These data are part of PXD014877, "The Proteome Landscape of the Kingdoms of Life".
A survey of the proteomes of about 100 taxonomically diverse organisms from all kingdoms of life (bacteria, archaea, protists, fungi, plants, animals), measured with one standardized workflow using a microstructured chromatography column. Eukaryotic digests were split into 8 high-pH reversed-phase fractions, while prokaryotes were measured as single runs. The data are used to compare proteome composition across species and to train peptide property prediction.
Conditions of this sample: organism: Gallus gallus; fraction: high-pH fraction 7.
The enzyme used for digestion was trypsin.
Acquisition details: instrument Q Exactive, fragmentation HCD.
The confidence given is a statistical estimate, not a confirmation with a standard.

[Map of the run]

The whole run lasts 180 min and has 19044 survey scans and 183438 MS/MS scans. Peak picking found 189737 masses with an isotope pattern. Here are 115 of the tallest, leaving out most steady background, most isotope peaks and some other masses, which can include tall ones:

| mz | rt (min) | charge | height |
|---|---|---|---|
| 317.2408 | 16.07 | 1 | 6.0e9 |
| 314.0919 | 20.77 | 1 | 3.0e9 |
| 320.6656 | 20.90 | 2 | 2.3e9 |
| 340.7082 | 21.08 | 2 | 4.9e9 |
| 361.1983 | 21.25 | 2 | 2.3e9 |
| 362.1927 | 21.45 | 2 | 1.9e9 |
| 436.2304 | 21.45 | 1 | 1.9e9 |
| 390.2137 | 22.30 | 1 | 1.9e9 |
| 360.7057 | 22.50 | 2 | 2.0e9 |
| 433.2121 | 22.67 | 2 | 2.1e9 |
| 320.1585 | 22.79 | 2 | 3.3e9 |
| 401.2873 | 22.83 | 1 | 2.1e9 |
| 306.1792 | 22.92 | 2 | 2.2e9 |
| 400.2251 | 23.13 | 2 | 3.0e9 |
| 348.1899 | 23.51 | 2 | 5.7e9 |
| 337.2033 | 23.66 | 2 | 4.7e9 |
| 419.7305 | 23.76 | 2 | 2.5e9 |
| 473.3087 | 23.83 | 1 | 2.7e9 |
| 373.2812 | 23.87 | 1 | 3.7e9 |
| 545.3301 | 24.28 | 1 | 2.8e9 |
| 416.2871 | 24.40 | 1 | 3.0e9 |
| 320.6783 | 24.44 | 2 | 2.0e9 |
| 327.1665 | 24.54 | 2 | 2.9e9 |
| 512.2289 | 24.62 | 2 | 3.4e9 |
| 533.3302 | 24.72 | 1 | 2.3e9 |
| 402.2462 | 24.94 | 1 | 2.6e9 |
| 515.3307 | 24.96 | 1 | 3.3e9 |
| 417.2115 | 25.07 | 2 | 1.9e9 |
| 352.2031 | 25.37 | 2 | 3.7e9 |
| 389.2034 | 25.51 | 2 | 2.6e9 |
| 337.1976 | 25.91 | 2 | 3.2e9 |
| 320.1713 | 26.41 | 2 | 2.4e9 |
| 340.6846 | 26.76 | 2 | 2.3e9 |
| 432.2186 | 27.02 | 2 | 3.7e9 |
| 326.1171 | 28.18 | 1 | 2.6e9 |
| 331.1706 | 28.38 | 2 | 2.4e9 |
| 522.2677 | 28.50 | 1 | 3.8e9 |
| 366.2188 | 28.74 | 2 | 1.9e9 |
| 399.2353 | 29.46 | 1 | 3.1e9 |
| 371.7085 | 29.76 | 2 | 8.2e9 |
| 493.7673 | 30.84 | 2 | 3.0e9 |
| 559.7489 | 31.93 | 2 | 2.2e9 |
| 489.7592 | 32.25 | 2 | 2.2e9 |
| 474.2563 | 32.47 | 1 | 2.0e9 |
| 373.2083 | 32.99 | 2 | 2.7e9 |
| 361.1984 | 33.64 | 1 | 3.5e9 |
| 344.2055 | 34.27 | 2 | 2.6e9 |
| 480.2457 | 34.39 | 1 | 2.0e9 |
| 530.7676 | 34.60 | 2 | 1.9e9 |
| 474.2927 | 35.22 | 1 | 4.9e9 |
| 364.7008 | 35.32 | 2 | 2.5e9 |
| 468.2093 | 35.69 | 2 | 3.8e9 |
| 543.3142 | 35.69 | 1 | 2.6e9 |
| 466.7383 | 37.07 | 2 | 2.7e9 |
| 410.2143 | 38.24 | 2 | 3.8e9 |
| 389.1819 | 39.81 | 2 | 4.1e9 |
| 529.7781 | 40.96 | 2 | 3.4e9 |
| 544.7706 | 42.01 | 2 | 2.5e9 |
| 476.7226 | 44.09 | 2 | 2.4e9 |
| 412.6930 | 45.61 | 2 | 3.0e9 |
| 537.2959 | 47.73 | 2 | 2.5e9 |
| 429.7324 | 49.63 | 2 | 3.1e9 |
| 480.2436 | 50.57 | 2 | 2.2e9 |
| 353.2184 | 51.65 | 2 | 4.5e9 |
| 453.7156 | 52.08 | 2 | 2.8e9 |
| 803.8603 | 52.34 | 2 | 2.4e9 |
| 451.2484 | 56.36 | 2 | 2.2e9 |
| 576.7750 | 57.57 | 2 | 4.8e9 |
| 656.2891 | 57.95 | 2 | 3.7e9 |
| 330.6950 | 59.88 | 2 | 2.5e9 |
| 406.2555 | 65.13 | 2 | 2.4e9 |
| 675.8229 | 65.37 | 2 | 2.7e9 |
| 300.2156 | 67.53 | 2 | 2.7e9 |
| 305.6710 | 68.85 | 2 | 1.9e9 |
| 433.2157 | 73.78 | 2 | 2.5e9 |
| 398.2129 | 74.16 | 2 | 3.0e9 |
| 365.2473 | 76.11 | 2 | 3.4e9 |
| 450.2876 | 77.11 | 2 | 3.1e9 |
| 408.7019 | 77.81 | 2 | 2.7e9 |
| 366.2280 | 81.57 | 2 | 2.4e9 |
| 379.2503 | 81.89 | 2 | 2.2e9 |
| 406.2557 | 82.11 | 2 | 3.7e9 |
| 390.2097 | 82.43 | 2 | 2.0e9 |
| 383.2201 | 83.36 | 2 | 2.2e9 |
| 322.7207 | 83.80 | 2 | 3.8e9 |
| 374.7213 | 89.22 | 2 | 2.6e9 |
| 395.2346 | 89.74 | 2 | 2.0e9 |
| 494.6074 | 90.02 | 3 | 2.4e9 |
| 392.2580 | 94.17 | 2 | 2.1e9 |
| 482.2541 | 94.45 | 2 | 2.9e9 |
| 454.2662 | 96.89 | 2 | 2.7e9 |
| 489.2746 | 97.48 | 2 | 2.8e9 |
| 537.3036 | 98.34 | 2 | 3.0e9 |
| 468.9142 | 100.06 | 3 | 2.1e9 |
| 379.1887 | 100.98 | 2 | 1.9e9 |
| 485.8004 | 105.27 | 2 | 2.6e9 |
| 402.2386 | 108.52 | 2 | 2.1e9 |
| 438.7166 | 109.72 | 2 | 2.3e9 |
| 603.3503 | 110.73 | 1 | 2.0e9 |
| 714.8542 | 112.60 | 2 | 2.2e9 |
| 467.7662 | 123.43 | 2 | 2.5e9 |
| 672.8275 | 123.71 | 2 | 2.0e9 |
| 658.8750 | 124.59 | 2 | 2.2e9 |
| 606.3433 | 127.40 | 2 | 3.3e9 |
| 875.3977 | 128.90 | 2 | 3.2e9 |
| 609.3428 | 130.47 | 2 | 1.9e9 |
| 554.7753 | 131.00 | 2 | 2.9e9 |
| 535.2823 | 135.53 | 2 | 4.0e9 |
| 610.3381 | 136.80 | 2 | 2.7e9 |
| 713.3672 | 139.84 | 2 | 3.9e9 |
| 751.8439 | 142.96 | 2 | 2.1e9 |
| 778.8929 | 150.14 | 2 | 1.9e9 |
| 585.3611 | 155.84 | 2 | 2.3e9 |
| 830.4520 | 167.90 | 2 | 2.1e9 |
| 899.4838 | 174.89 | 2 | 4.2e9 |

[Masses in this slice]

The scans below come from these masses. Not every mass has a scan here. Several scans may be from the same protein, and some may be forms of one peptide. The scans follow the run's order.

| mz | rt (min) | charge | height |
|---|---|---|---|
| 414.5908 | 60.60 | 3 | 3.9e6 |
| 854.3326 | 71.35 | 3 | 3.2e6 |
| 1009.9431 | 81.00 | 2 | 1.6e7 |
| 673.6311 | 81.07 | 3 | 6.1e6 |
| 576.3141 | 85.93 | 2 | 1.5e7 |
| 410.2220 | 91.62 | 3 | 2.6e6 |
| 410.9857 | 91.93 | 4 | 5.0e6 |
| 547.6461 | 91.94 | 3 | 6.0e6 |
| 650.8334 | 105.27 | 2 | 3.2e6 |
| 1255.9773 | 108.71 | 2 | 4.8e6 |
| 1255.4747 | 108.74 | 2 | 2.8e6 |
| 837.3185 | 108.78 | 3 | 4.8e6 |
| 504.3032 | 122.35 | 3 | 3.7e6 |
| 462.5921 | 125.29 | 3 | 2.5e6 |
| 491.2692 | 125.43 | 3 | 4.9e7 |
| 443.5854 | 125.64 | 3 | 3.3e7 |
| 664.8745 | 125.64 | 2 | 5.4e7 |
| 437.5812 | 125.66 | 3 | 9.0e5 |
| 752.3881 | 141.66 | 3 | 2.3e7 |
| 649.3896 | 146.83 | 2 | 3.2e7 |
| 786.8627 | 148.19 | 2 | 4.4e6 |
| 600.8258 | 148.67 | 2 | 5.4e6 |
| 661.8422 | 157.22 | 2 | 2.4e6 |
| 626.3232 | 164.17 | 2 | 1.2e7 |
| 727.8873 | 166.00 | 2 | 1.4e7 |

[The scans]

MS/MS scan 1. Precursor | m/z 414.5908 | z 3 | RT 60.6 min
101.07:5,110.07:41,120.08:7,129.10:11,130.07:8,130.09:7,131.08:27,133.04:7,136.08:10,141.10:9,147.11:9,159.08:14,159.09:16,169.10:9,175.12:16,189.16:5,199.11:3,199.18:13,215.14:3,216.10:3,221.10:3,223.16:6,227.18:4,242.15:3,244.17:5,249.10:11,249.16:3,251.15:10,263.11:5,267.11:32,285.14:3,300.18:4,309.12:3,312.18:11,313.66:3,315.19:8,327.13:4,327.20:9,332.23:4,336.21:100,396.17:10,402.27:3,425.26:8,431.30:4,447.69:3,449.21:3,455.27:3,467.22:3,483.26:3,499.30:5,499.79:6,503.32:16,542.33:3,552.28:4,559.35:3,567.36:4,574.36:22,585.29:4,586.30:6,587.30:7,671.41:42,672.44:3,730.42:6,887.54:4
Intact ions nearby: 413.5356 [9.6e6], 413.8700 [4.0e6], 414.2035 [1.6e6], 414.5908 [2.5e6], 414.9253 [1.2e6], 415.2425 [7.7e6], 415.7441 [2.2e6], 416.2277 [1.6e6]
Leading candidate: LLQSQLQVK[+57.0215]K
Chance of being right: 0.40
Fragment annotation: 101.07 is imm Q, 129.10 is y1-H2O+, 130.09 is y1-NH3+, 147.11 is y1+, 199.18 is a2+, 227.18 is b2+, 332.23 is y2+, 431.30 is y3+, 499.30 is y8-H2O++, 499.79 is y8-NH3++, 542.33 is y4-NH3+, 559.35 is y4+, 672.44 is y5+, 887.54 is y7+

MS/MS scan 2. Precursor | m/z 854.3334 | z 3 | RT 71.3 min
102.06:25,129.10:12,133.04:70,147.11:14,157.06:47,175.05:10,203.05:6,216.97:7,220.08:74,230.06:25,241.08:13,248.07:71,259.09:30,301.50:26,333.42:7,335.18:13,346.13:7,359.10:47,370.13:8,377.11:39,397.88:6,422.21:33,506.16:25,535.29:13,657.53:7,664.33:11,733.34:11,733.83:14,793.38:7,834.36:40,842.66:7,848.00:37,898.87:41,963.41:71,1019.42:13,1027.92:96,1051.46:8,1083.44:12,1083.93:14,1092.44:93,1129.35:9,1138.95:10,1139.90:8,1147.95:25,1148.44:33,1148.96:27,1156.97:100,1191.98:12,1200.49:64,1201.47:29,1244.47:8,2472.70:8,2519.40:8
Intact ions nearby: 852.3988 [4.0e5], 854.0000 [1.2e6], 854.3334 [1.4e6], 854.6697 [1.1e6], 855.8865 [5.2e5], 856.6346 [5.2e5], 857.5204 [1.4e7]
Leading candidate: C[+57.0215]SEEEEESDREEEEEELSGMK via the M+1 peak
Chance of being right: 0.99
Fragment annotation: 102.06 is imm E, 129.10 is y1-H2O+, 133.04 is a1+, 147.11 is y1+, 220.08 is a2+, 230.06 is b2-H2O+, 241.08 is EE-H2O internal, 248.07 is b2+, 259.09 is EE internal, 335.18 is y3+, 346.13 is SEE internal, 359.10 is b3-H2O+, 377.11 is b3+, 422.21 is y4+, 506.16 is b4+, 535.29 is y5+, 664.33 is y6+, 793.38 is y7+, 834.36 is y14++, 848.00 is precursor-H2O+++, 898.87 is y15++, 963.41 is y16++, 1027.92 is y17++, 1051.46 is y9+, 1083.44 is y18-H2O++, 1083.93 is y18-NH3++, 1092.44 is y18++, 1147.95 is y19-H2O++, 1156.97 is y19++, 1200.49 is y20++

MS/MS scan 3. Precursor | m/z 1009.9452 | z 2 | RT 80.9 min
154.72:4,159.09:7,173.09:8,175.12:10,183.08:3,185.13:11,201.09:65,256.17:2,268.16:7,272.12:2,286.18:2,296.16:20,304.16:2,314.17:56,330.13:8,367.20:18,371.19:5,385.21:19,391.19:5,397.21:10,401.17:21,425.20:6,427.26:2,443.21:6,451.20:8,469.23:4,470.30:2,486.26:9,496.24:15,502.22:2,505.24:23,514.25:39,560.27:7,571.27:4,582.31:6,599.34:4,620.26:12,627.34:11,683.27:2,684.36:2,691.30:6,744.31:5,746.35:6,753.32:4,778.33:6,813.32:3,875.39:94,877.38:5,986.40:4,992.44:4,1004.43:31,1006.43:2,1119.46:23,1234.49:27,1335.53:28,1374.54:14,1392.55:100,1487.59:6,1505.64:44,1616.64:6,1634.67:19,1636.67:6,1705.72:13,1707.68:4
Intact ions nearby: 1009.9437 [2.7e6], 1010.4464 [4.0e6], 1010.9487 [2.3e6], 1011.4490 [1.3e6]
Leading candidate: EAIAELGTDDEPSADNSER
Chance of being right: 0.99
Fragment annotation: 173.09 is a2+, 175.12 is y1+, 183.08 is b2-H2O+, 185.13 is AI internal, 201.09 is b2+, 256.17 is AIA internal, 286.18 is a3+, 296.16 is b3-H2O+, 304.16 is y2+, 314.17 is b3+, 367.20 is b4-H2O+, 371.19 is AELG internal, 385.21 is b4+, 391.19 is y3+, 427.26 is IAEL internal, 486.26 is a5+, 496.24 is b5-H2O+, 505.24 is y4+, 514.25 is b5+, 599.34 is a6+, 620.26 is y5+, 627.34 is b6+, 684.36 is b7+, 691.30 is y6+, 753.32 is y14++, 778.33 is y7+, 875.39 is y8+, 1004.43 is y9+, 1119.46 is y10+, 1234.49 is y11+, 1335.53 is y12+, 1374.54 is y13-H2O+, 1392.55 is y13+, 1505.64 is y14+, 1634.67 is y15+, 1705.72 is y16+

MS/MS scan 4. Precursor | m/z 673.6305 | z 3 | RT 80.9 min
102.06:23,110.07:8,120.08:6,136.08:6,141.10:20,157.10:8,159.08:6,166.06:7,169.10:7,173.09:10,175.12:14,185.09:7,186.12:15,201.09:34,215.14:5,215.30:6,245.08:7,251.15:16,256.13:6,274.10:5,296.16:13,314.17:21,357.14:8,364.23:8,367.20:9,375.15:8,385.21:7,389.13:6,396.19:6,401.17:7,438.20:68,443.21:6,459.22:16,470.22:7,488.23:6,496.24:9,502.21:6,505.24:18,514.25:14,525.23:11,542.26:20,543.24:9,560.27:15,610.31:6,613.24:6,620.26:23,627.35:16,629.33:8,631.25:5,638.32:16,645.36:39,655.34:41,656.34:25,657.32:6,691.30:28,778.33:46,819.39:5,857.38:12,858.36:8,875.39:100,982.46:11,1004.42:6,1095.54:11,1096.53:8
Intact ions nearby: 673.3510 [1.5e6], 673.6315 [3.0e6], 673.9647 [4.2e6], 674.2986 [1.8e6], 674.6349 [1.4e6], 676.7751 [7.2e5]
Same neutral mass as scan 3, in a different charge state and at about the same time. Shared peaks include that scan's b5+, y1+, y4+, y5+, y6+, y7+, y8+ and y9+.
Leading candidate: EAIAELGTDDEPSADNSER
Chance of being right: 0.99
Fragment annotation: 102.06 is a1+, 157.10 is PS-CO internal, 159.08 is GT internal, 173.09 is a2+, 175.12 is y1+, 185.09 is PS internal, 201.09 is b2+, 245.08 is DE internal, 256.13 is PSA internal, 274.10 is GTD internal, 296.16 is b3-H2O+, 314.17 is b3+, 367.20 is b4-H2O+, 385.21 is b4+, 438.20 is y8++, 496.24 is b5-H2O+, 505.24 is y4+, 514.25 is b5+, 620.26 is y5+, 691.30 is y6+, 778.33 is y7+, 857.38 is y8-H2O+, 858.36 is y8-NH3+, 875.39 is y8+, 1004.42 is y9+

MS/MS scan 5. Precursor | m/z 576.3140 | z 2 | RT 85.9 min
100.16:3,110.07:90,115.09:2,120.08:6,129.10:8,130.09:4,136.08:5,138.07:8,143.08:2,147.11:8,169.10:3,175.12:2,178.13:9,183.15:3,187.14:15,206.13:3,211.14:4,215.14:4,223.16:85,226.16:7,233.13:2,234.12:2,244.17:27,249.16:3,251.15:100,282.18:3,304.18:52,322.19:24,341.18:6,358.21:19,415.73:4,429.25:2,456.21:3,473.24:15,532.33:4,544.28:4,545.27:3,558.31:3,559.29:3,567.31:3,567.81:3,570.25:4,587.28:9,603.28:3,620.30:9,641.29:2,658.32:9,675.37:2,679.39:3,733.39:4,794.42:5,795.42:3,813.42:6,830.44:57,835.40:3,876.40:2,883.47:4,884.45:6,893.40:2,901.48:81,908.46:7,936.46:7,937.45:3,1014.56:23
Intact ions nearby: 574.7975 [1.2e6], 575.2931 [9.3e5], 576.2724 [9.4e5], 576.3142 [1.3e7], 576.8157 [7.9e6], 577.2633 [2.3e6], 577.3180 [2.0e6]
Leading candidate: HLAPLFDNPK
Chance of being right: 0.99
Fragment annotation: 110.07 is imm H, 120.08 is imm F, 129.10 is y1-H2O+, 130.09 is y1-NH3+, 147.11 is y1+, 169.10 is AP internal, 183.15 is PL-CO internal, 211.14 is PL internal, 223.16 is a2+, 226.16 is y2-H2O+, 244.17 is y2+, 251.15 is b2+, 282.18 is LAP internal, 304.18 is b3-H2O+, 322.19 is b3+, 341.18 is y3-NH3+, 358.21 is y3+, 415.73 is y7++, 429.25 is APLF internal, 456.21 is y4-NH3+, 473.24 is y4+, 532.33 is b5+, 567.31 is precursor-H2O++, 567.81 is precursor-H2O++ 13C, 587.28 is PLFDN internal, 603.28 is y5-NH3+, 620.30 is y5+, 679.39 is b6+, 733.39 is y6+, 794.42 is b7+, 813.42 is y7-NH3+, 830.44 is y7+, 883.47 is y8-H2O+, 884.45 is y8-NH3+, 901.48 is y8+, 908.46 is b8+, 1014.56 is y9+

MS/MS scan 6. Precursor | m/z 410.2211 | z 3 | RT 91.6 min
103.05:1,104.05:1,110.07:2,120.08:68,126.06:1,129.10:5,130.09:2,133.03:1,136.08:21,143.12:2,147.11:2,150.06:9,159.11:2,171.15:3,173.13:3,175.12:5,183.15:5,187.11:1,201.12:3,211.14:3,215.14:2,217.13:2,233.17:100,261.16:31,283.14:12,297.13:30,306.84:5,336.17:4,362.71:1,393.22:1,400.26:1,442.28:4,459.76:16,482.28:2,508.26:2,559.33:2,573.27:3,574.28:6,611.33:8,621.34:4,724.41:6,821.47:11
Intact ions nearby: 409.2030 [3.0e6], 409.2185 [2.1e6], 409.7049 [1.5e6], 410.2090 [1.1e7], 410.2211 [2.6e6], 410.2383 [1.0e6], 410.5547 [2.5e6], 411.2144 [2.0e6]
Leading candidate: FYPPLEAHVR
Chance of being right: 0.99
Fragment annotation: 110.07 is imm H, 120.08 is imm F, 136.08 is imm Y, 175.12 is y1+, 283.14 is a2+, 306.84 is y8+++, 362.71 is y6++, 459.76 is y8++, 482.28 is y4+, 611.33 is y5+, 724.41 is y6+, 821.47 is y7+

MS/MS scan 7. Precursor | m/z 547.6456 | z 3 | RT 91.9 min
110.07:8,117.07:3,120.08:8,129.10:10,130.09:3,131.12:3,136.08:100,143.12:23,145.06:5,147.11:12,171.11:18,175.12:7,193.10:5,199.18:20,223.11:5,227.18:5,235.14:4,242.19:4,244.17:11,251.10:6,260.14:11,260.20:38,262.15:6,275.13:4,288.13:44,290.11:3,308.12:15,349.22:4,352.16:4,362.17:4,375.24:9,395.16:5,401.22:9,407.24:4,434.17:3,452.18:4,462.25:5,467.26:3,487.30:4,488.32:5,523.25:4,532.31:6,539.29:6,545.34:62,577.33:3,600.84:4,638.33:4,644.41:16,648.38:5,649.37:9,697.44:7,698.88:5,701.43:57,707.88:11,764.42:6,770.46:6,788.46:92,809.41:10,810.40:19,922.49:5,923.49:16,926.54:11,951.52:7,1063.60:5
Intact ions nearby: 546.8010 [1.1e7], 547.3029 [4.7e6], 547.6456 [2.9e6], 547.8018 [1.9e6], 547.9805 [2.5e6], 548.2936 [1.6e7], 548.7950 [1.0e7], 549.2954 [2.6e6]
Leading candidate: LIVDHHGTAPLQALR
Chance of being right: 0.90
Fragment annotation: 110.07 is imm H, 175.12 is y1+, 199.18 is a2+, 227.18 is b2+, 349.22 is y6++, 487.30 is y4+, 532.31 is y10++, 600.84 is y11++, 697.44 is y6+, 698.88 is y13-H2O++, 707.88 is y13++, 764.42 is y14++, 926.54 is y9+, 1063.60 is y10+

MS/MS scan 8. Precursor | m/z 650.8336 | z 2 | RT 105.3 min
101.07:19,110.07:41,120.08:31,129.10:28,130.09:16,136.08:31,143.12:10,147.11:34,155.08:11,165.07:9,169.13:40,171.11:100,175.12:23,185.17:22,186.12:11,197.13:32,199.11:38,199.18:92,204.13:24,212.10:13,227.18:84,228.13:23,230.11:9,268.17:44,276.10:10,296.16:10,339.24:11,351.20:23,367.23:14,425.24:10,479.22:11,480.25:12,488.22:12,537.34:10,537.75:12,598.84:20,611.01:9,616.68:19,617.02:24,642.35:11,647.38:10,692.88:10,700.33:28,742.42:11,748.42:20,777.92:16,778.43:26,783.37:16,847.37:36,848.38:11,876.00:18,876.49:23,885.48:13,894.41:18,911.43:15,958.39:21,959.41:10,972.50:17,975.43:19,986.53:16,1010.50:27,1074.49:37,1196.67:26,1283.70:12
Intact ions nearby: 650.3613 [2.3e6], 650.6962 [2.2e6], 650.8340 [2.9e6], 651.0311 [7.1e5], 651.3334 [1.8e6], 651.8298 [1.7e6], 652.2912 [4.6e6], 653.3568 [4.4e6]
Leading candidate: LLVQM[+15.9949]GYEFGK
Chance of being right: 0.99
Fragment annotation: 101.07 is imm Q, 120.08 is imm F, 129.10 is y1-H2O+, 130.09 is y1-NH3+, 136.08 is imm Y, 147.11 is y1+, 186.12 is y2-H2O+, 199.18 is a2+, 204.13 is y2+, 227.18 is b2+, 351.20 is y3+, 479.22 is y8-H2O++, 480.25 is y4+, 537.34 is b5-CH4SO+, 537.75 is y9++, 700.33 is y6+, 783.37 is y7-CH4SO+, 847.37 is y7+, 911.43 is y8-CH4SO+, 975.43 is y8+, 1010.50 is y9-CH4SO+, 1074.49 is y9+

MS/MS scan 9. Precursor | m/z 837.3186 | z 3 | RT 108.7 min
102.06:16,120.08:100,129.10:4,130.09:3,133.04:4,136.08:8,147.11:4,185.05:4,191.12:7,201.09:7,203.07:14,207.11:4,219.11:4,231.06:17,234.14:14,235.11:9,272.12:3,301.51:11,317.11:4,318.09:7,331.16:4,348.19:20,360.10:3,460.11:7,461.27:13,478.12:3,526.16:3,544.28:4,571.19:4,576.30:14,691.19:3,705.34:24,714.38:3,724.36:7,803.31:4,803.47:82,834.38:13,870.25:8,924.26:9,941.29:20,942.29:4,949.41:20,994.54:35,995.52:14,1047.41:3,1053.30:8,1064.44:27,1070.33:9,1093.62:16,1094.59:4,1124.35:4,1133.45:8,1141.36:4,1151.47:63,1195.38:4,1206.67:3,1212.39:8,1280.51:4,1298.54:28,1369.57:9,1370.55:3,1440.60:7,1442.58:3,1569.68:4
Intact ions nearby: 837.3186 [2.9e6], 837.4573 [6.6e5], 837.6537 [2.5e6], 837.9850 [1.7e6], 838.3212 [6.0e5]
Leading candidate: DDSC[+57.0215]YDNAEAAFSDDEEDLNSK
Chance of being right: 0.99
Fragment annotation: 102.06 is imm E, 120.08 is imm F, 129.10 is y1-H2O+, 130.09 is y1-NH3+, 133.04 is imm C(cam), 136.08 is imm Y, 147.11 is y1+, 191.12 is AF-CO internal, 201.09 is AE internal, 203.07 is a2+, 207.11 is FS-CO internal, 219.11 is AF internal, 231.06 is b2+, 234.14 is y2+, 235.11 is FS internal, 272.12 is AEA internal, 318.09 is b3+, 331.16 is y3-NH3+, 348.19 is y3+, 360.10 is DDE internal, 460.11 is b4-H2O+, 461.27 is y4+, 478.12 is b4+, 526.16 is DSC[+57.0215]Y internal, 576.30 is y5+, 705.34 is y6+, 834.38 is y7+, 870.25 is b7+, 924.26 is b8-NH3+, 941.29 is b8+, 949.41 is y8+, 1047.41 is y9-NH3+, 1053.30 is b9-NH3+, 1064.44 is y9+, 1070.33 is b9+, 1124.35 is b10-NH3+, 1133.45 is y10-H2O+, 1141.36 is b10+, 1151.47 is y10+, 1195.38 is b11-NH3+, 1212.39 is b11+, 1280.51 is y11-H2O+, 1298.54 is y11+, 1369.57 is y12+, 1440.60 is y13+, 1569.68 is y14+

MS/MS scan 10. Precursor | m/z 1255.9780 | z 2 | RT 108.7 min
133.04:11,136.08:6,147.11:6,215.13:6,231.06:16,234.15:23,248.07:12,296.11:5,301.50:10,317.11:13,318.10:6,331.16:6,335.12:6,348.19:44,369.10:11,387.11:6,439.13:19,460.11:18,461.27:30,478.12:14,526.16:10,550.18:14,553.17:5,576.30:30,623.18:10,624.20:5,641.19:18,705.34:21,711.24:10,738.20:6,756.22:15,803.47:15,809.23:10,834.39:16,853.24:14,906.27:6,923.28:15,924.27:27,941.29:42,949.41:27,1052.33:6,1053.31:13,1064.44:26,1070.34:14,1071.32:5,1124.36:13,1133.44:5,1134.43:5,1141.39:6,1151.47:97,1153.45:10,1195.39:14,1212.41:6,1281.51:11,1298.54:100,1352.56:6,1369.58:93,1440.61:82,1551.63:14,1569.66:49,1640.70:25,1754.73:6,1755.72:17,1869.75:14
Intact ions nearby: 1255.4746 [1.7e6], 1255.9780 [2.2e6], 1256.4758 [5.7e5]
Leading candidate: DDSC[+57.0215]YDNAEAAFSDDEEDLNSK via the M+1 peak
Chance of being right: 0.99
Fragment annotation: 133.04 is imm C(cam), 136.08 is imm Y, 147.11 is y1+, 231.06 is b2+, 234.15 is y2+, 248.07 is SC[+57.0215] internal, 318.10 is b3+, 331.16 is y3-NH3+, 348.19 is y3+, 439.13 is C[+57.0215]YD internal, 460.11 is b4-H2O+, 461.27 is y4+, 478.12 is b4+, 526.16 is DSC[+57.0215]Y internal, 553.17 is C[+57.0215]YDN internal, 576.30 is y5+, 623.18 is b5-H2O+, 641.19 is b5+, 705.34 is y6+, 738.20 is b6-H2O+, 756.22 is b6+, 834.39 is y7+, 853.24 is b7-NH3+, 923.28 is b8-H2O+, 924.27 is b8-NH3+, 941.29 is b8+, 949.41 is y8+, 1052.33 is b9-H2O+, 1053.31 is b9-NH3+, 1064.44 is y9+, 1070.34 is b9+, 1124.36 is b10-NH3+, 1134.43 is y10-NH3+, 1141.39 is b10+, 1151.47 is y10+, 1195.39 is b11-NH3+, 1212.41 is b11+, 1281.51 is y11-NH3+, 1298.54 is y11+, 1352.56 is y12-NH3+, 1369.58 is y12+, 1440.61 is y13+, 1551.63 is y14-H2O+, 1569.66 is y14+, 1640.70 is y15+, 1754.73 is y16+, 1755.72 is y16+ 13C, 1869.75 is y17+

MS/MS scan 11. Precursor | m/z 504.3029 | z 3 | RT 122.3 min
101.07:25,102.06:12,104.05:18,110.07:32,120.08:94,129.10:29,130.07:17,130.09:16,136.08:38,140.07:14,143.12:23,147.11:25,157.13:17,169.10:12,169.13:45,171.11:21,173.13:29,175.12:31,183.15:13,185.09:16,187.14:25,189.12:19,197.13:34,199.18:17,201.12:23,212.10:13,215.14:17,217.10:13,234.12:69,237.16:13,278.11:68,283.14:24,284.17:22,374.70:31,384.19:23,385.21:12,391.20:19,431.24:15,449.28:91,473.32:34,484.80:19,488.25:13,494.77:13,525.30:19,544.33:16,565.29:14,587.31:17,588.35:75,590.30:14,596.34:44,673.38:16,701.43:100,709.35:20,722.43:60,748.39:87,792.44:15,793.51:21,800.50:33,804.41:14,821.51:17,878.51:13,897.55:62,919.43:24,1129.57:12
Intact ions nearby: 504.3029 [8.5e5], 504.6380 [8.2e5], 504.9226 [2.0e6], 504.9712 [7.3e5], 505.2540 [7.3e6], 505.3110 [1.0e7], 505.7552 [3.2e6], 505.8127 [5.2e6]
Leading candidate: QTTVLAPVIDLK[+57.0215]R
Chance of being right: 0.75
Fragment annotation: 101.07 is a1+, 175.12 is y1+, 212.10 is b2-H2O+, 237.16 is y3++, 449.28 is y7++, 473.32 is y3+, 484.80 is y8++, 525.30 is b5-H2O+, 588.35 is y4+, 596.34 is b6-H2O+, 701.43 is y5+, 800.50 is y6+, 897.55 is y7+

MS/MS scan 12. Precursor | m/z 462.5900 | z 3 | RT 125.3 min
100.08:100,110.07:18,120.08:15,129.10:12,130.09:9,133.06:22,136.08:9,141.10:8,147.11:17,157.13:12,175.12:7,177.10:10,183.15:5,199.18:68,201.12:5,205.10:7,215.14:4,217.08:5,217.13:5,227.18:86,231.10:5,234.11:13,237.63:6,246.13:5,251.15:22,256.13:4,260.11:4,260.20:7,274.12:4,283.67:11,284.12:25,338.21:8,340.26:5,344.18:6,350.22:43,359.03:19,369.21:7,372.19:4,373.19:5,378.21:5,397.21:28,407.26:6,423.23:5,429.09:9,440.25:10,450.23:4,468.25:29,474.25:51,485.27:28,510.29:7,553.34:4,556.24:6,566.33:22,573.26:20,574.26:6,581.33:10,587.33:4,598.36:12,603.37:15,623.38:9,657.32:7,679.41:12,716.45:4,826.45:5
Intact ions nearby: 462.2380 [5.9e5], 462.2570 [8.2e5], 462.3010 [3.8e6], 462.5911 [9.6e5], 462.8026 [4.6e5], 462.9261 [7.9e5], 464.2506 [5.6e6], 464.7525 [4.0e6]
Leading candidate: K[+57.0215]ADSNPLTEILK
Chance of being right: 0.35
Fragment annotation: 120.08 is b2-H2O++, 129.10 is y1-H2O+, 130.09 is y1-NH3+, 147.11 is y1+, 260.20 is y2+, 350.22 is y6-NH3++, 372.19 is b3+, 407.26 is y7++, 556.24 is b5-NH3+, 573.26 is b5+, 603.37 is y5+, 716.45 is y6+

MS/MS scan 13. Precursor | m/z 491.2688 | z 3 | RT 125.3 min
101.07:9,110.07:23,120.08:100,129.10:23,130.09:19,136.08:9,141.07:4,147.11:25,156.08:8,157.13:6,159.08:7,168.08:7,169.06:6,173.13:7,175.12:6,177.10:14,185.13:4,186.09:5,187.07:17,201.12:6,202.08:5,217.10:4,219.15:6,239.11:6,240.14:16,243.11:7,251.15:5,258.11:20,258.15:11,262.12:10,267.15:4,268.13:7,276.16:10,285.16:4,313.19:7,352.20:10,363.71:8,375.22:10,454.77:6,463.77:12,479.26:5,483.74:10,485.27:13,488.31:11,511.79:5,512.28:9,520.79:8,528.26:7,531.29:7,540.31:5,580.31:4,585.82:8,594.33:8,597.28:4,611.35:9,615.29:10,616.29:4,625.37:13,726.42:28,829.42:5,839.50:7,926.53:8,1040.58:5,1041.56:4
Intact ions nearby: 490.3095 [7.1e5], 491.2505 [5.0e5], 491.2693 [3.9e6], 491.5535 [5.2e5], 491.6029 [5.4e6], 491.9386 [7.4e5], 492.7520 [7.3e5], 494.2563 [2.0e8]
Leading candidate: QGVFNSLTHIVEK
Chance of being right: 0.99
Fragment annotation: 101.07 is a1+, 110.07 is imm H, 120.08 is imm F, 129.10 is y1-H2O+, 130.09 is y1-NH3+, 147.11 is y1+, 168.08 is b2-H2O+, 169.06 is b2-NH3+, 173.13 is SL-CO internal, 186.09 is b2+, 201.12 is SL internal, 202.08 is NS internal, 239.11 is TH internal, 251.15 is HI internal, 258.15 is y2-H2O+, 262.12 is FN internal, 267.15 is b3-H2O+, 268.13 is b3-NH3+, 276.16 is y2+, 285.16 is b3+, 313.19 is y5++, 352.20 is LTH internal, 363.71 is y6++, 375.22 is y3+, 454.77 is y8-H2O++, 463.77 is y8++, 479.26 is HIVE internal, 483.74 is b9-H2O++, 485.27 is precursor-H2O+++, 488.31 is y4+, 511.79 is y9-H2O++, 512.28 is y9-NH3++, 520.79 is y9++, 528.26 is b5-H2O+, 585.82 is y10-NH3++, 594.33 is y10++, 615.29 is b6-H2O+, 625.37 is y5+, 726.42 is y6+, 829.42 is b8-H2O+, 839.50 is y7+, 926.53 is y8+, 1040.58 is y9+

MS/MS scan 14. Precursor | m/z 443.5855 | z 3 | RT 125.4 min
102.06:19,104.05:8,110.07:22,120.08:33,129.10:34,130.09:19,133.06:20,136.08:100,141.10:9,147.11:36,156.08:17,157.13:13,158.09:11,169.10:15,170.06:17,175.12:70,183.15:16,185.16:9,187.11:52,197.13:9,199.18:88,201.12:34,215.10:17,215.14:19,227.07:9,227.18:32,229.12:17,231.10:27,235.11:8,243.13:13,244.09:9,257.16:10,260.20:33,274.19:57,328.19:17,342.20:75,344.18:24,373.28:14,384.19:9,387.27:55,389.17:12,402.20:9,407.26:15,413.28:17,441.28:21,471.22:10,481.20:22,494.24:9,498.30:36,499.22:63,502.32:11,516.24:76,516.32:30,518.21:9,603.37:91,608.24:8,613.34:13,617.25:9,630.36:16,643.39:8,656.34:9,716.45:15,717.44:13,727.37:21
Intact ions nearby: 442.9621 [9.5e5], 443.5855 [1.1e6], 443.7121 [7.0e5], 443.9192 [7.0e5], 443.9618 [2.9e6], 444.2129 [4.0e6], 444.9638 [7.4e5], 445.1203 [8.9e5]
Leading candidate: KADSNPLTEILK
Chance of being right: 0.99
Fragment annotation: 102.06 is imm E, 129.10 is y1-H2O+, 130.09 is y1-NH3+, 147.11 is y1+, 260.20 is y2+, 373.28 is y3+, 384.19 is b4-H2O+, 402.20 is b4+, 407.26 is y7++, 499.22 is b5-NH3+, 502.32 is y4+, 516.24 is b5+, 603.37 is y5+, 716.45 is y6+

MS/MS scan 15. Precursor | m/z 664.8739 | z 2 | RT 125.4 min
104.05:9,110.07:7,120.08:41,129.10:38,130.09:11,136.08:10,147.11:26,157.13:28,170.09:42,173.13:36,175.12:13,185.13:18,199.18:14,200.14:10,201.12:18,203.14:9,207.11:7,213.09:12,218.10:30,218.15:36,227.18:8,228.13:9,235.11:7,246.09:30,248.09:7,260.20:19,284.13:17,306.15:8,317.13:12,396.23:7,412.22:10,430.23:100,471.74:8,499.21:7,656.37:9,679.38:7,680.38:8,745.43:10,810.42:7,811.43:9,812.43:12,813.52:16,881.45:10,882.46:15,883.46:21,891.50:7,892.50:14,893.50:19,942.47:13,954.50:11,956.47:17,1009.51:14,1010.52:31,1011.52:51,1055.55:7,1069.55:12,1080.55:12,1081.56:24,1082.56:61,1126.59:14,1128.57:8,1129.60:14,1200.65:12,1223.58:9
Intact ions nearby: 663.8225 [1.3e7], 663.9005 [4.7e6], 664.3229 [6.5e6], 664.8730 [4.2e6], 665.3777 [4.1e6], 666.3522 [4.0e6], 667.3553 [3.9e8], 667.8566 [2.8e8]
Leading candidate: KADSNPLTEILK
Chance of being right: 0.90
Fragment annotation: 129.10 is y1-H2O+, 130.09 is y1-NH3+, 147.11 is y1+, 200.14 is b2+, 260.20 is y2+, 499.21 is b5-NH3+, 656.37 is precursor-NH3++, 813.52 is y7+, 956.47 is b9+, 1069.55 is b10+, 1129.60 is y10+, 1200.65 is y11+

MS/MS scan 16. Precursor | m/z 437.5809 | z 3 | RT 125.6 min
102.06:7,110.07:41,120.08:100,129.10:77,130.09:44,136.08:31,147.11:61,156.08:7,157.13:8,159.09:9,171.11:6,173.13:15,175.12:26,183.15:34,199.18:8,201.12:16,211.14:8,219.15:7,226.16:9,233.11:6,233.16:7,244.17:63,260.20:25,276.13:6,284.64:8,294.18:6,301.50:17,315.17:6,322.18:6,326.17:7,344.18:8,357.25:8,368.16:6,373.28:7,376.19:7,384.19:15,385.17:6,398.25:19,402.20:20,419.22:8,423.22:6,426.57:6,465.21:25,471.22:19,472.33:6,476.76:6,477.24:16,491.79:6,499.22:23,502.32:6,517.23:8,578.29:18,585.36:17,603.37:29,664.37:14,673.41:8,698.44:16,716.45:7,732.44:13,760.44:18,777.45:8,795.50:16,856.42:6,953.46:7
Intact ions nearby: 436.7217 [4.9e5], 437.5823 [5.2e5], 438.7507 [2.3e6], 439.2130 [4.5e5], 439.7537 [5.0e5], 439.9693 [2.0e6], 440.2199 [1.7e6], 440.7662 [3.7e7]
Leading candidate: no confident match

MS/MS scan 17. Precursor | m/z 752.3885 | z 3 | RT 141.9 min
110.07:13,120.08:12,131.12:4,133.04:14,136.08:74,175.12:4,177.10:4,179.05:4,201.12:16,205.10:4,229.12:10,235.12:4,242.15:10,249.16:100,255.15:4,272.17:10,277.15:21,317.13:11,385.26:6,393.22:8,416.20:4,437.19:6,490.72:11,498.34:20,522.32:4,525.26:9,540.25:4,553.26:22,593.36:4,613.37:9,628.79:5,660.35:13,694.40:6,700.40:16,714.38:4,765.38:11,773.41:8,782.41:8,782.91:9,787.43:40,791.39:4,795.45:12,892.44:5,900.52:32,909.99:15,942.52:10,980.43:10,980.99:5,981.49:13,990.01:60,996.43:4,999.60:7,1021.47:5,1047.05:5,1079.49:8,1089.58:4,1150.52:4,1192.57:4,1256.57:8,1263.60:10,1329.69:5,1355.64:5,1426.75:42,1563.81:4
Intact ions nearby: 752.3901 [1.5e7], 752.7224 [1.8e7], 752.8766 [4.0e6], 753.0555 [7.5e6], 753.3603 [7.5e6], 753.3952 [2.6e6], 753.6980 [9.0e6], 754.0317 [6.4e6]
Leading candidate: YIC[+57.0215]GVVHPSNEVLSSDILPR
Chance of being right: 0.99
Fragment annotation: 110.07 is imm H, 133.04 is imm C(cam), 136.08 is imm Y, 175.12 is y1+, 201.12 is LS internal, 229.12 is EV internal, 235.12 is HP internal, 249.16 is a2+, 255.15 is y2-NH3+, 272.17 is y2+, 277.15 is b2+, 317.13 is C[+57.0215]GV internal, 385.26 is y3+, 416.20 is C[+57.0215]GVV internal, 437.19 is b3+, 498.34 is y4+, 613.37 is y5+, 628.79 is b11++, 700.40 is y6+, 773.41 is y14-H2O++, 782.41 is y14++, 782.91 is y14++ 13C, 787.43 is y7+, 900.52 is y8+, 909.99 is y17++, 980.99 is y18-H2O++, 981.49 is y18-NH3++, 990.01 is y18++, 1256.57 is b11+, 1329.69 is y12+, 1355.64 is b12+, 1426.75 is y13+, 1563.81 is y14+

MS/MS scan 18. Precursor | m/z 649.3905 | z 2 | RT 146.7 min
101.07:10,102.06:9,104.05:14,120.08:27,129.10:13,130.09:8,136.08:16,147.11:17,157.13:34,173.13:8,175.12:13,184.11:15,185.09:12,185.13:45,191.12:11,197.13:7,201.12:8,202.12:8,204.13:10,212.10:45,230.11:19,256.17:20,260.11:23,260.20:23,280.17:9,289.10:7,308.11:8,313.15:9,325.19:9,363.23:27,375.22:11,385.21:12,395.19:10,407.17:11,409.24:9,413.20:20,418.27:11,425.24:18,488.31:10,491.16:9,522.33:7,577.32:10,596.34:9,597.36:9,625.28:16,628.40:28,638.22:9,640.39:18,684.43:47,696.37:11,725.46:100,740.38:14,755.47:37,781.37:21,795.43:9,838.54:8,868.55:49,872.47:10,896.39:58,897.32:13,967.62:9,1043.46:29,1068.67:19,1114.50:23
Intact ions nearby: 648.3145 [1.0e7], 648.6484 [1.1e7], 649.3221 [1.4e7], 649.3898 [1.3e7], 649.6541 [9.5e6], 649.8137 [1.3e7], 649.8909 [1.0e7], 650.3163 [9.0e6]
Leading candidate: QTTVLAPVIDLK
Chance of being right: 0.99
Fragment annotation: 101.07 is a1+, 129.10 is y1-H2O+, 130.09 is y1-NH3+, 147.11 is y1+, 202.12 is a2+, 212.10 is b2-H2O+, 230.11 is b2+, 260.20 is y2+, 313.15 is b3-H2O+, 375.22 is y3+, 413.20 is b4-NH3+, 425.24 is PVID internal, 488.31 is y4+, 596.34 is b6-H2O+, 640.39 is precursor-H2O++, 684.43 is y6+, 755.47 is y7+, 868.55 is y8+, 967.62 is y9+, 1068.67 is y10+
Another precursor seems to contribute: MQFC[+57.0215]QSDPNLPPLTIGK [z=3] - 204.13 is y2+, 260.11 is b2+, 407.17 is b3+, 418.27 is y4+, 628.40 is y6+, 725.46 is y7+, 838.54 is y8+, 897.32 is b7+

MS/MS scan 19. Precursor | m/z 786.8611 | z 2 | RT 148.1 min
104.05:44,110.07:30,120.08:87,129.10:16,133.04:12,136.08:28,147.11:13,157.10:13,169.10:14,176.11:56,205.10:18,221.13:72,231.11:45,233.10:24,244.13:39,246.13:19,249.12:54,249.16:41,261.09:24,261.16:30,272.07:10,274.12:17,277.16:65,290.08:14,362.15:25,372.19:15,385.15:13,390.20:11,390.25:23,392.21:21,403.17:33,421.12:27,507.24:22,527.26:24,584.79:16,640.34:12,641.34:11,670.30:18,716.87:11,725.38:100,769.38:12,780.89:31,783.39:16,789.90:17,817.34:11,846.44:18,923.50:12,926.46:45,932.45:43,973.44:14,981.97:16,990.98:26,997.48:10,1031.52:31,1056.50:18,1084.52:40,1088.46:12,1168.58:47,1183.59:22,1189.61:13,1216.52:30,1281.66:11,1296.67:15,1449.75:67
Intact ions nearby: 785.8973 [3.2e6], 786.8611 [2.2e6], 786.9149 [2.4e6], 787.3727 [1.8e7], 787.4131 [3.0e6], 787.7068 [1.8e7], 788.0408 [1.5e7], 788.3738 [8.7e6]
Leading candidate: SGVLGADGVC[+57.0215]MTFMK
Chance of being right: 0.85
Fragment annotation: 104.05 is imm M, 120.08 is imm F, 129.10 is y1-H2O+, 133.04 is imm C(cam), 147.11 is y1+, 244.13 is b3+, 817.34 is y6+, 1088.46 is y9+, 1216.52 is y11+
Another precursor seems to contribute: FTMEC[+57.0215]LEPAIHVYELHENK [z=3] - 249.12 is b2+, 261.16 is y2+, 390.20 is y3+, 527.26 is y4+, 640.34 is y5+, 769.38 is y6+, 932.45 is y7+, 1031.52 is y8+, 1168.58 is y9+, 1281.66 is y10+, 1449.75 is y12+

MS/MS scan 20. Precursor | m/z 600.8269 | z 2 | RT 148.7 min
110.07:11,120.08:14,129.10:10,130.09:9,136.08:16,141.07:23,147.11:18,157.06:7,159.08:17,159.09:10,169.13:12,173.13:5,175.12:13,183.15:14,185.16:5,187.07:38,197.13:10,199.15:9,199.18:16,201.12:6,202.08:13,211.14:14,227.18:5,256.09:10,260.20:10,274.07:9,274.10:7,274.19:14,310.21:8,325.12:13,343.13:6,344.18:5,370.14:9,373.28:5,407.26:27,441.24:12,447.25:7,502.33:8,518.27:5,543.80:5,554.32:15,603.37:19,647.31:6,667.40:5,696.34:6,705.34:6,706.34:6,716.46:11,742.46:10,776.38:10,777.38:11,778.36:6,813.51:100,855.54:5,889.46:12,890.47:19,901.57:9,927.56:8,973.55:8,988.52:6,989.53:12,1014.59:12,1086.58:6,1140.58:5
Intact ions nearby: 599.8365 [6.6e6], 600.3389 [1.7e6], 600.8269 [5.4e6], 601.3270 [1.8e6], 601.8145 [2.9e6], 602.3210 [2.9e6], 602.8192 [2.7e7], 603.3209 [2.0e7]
Relative to scan 15, this peptide measures about 128.09 Da lighter. Recurring here: that scan's y1+, y2+ and y7+.
Leading candidate: ADSNPLTEILK
Chance of being right: 0.99
Fragment annotation: 129.10 is y1-H2O+, 130.09 is y1-NH3+, 147.11 is y1+, 159.08 is a2+, 183.15 is PL-CO internal, 187.07 is b2+, 199.18 is IL-CO internal, 202.08 is SN internal, 211.14 is PL internal, 227.18 is IL internal, 256.09 is b3-H2O+, 260.20 is y2+, 274.10 is b3+, 344.18 is LTE internal, 370.14 is b4-H2O+, 373.28 is y3+, 407.26 is y7++, 441.24 is PLTE internal, 502.33 is y4+, 554.32 is PLTEI internal, 603.37 is y5+, 667.40 is PLTEIL internal, 716.46 is y6+, 813.51 is y7+, 927.56 is y8+, 1014.59 is y9+

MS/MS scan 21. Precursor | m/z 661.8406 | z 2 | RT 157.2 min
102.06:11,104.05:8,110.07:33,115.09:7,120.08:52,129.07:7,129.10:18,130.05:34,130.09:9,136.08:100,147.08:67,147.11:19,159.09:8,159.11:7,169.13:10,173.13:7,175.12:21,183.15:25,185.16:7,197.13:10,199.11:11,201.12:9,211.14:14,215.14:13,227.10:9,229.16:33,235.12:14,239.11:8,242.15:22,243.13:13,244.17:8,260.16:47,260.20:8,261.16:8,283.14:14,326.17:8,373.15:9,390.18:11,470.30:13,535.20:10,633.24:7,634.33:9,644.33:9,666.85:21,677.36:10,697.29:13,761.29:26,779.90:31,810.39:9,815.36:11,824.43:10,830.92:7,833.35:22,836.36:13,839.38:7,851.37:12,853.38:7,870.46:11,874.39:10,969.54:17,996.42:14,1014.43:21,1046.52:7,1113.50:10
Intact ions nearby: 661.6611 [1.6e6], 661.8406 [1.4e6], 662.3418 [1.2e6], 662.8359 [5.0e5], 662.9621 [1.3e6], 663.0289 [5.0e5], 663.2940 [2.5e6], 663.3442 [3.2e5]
Leading candidate: QNFFSQTPILQ
Chance of being right: 0.80
Fragment annotation: 120.08 is imm F, 129.07 is y1-H2O+, 130.05 is y1-NH3+, 147.08 is y1+, 242.15 is y2-H2O+, 243.13 is y2-NH3+, 260.16 is y2+, 373.15 is b3-NH3+, 390.18 is b3+, 470.30 is y4+, 836.36 is b7-NH3+, 853.38 is b7+

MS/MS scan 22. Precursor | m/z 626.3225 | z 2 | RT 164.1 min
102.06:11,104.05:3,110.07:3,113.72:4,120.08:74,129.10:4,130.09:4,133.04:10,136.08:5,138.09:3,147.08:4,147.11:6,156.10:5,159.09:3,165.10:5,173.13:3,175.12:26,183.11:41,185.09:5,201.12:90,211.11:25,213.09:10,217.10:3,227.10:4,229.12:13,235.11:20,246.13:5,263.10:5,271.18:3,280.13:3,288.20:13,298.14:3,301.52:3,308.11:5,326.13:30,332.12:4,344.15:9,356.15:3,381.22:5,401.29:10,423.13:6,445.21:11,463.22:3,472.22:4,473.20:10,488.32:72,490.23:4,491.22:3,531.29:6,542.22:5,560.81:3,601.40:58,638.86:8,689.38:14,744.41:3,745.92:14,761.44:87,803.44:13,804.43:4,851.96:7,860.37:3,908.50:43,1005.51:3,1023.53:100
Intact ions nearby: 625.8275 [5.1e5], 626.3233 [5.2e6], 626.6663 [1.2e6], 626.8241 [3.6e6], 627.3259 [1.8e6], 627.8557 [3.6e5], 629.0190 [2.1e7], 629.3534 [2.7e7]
Leading candidate: EVDFC[+57.0215]ISLLR
Chance of being right: 0.99
Fragment annotation: 102.06 is a1+, 120.08 is imm F, 133.04 is imm C(cam), 175.12 is y1+, 201.12 is a2+, 211.11 is b2-H2O+, 229.12 is b2+, 235.11 is DF-CO internal, 263.10 is DF internal, 271.18 is y2-NH3+, 288.20 is y2+, 308.11 is FC[+57.0215] internal, 326.13 is b3-H2O+, 344.15 is b3+, 381.22 is y6++, 401.29 is y3+, 423.13 is DFC[+57.0215] internal, 473.20 is b4-H2O+, 488.32 is y4+, 601.40 is y5+, 744.41 is y6-NH3+, 761.44 is y6+, 908.50 is y7+, 1005.51 is y8-H2O+, 1023.53 is y8+

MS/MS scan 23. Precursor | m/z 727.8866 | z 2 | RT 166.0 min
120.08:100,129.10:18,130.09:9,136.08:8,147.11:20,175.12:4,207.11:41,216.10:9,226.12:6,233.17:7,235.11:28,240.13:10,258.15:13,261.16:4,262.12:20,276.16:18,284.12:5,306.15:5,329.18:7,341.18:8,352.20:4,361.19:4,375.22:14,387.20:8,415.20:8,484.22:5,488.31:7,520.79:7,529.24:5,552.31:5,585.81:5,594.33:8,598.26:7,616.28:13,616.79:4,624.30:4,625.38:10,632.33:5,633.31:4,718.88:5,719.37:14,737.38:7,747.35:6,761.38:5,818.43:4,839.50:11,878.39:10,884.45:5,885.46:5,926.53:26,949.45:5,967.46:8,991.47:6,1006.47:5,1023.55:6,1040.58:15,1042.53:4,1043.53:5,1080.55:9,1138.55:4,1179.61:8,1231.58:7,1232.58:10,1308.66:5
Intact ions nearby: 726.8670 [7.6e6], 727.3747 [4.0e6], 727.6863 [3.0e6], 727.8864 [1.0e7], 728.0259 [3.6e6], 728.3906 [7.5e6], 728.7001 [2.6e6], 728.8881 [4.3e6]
Relative to scan 13, this peptide measures about 17.03 Da lighter. Shared peaks include that scan's y3+, y4+, y5+, y7+, y8+, y9+, y9++ and y10++.
Leading candidate: [-17.0265]-QGVFNSLTHIVEK
Chance of being right: 0.99
Fragment annotation: 120.08 is imm F, 129.10 is y1-H2O+, 130.09 is y1-NH3+, 147.11 is y1+, 240.13 is a3+, 258.15 is y2-H2O+, 262.12 is FN internal, 276.16 is y2+, 352.20 is LTH internal, 361.19 is VFN internal, 375.22 is y3+, 387.20 is a4+, 415.20 is b4+, 488.31 is y4+, 520.79 is y9++, 529.24 is b5+, 585.81 is y10-NH3++, 594.33 is y10++, 598.26 is b6-H2O+, 616.28 is b6+, 625.38 is y5+, 718.88 is precursor-H2O++, 719.37 is precursor-NH3++, 839.50 is y7+, 926.53 is y8+, 949.45 is b9-H2O+, 967.46 is b9+, 1023.55 is y9-NH3+, 1040.58 is y9+, 1080.55 is b10+, 1179.61 is b11+, 1308.66 is b12+

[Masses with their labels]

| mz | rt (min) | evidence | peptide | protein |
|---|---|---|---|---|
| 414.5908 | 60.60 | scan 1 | LLQSQLQVK[+57.0215]K (only a guess) | RBM17, if the peptide is right |
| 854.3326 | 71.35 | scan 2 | C[+57.0215]SEEEEESDREEEEEELSGMK via the M+1 peak | ZGPAT |
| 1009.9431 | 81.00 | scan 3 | EAIAELGTDDEPSADNSER | ZGPAT |
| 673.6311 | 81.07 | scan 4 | EAIAELGTDDEPSADNSER | ZGPAT |
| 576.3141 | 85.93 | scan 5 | HLAPLFDNPK | INTS3 |
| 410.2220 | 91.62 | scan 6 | FYPPLEAHVR | INTS3 |
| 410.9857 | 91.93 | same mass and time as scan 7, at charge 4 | LIVDHHGTAPLQALR | INTS3 |
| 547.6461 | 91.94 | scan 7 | LIVDHHGTAPLQALR | INTS3 |
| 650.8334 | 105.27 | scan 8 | LLVQM[+15.9949]GYEFGK | ZGPAT |
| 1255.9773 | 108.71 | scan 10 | DDSC[+57.0215]YDNAEAAFSDDEEDLNSK via the M+1 peak | INTS3 |
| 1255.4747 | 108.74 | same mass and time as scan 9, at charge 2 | DDSC[+57.0215]YDNAEAAFSDDEEDLNSK | INTS3 |
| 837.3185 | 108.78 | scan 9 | DDSC[+57.0215]YDNAEAAFSDDEEDLNSK | INTS3 |
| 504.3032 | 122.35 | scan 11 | QTTVLAPVIDLK[+57.0215]R (uncertain) | RBM17, if the peptide is right |
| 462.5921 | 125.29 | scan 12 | K[+57.0215]ADSNPLTEILK (only a guess) | RBM17, if the peptide is right |
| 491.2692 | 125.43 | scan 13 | QGVFNSLTHIVEK | INTS3 |
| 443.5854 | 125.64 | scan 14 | KADSNPLTEILK | RBM17 |
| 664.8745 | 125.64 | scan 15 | KADSNPLTEILK | RBM17 |
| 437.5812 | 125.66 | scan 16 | unassigned | - |
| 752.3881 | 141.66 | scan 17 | YIC[+57.0215]GVVHPSNEVLSSDILPR | INTS3 |
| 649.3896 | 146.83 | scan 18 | QTTVLAPVIDLK | RBM17 |
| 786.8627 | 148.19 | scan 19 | SGVLGADGVC[+57.0215]MTFMK | INTS3 |
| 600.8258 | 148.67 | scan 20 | ADSNPLTEILK | RBM17 |
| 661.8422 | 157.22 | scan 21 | QNFFSQTPILQ (uncertain) | INTS3, if the peptide is right |
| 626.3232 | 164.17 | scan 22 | EVDFC[+57.0215]ISLLR | INTS3 |
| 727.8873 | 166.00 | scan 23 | [-17.0265]-QGVFNSLTHIVEK | INTS3 |

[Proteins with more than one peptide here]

- Scans 2, 3, 4 and 8: 3 peptides of Zinc finger CCCH-type with G patch domain-containing protein (ZGPAT, A0A8V1A871). These scans cover residues 100-118, 134-154 and 347-357 of its 542 residues.
- Scans 5, 6, 7, 9, 10, 13, 17, 19, 22 and 23: 8 peptides of Integrator complex subunit 3 (INTS3, A0A8V1AI04). These scans cover residues 137-151, 197-211, 214-223, 334-353, 463-485, 490-499 and 543-564 of its 1039 residues. Scan 21 may belong here too.
- Scans 14, 15, 18 and 20: 3 peptides of Splicing factor 45 (RBM17, A0A8V0XUL9). These scans cover residues 47-58 and 291-302 of its 402 residues. Scans 1, 11 and 12 may belong here too.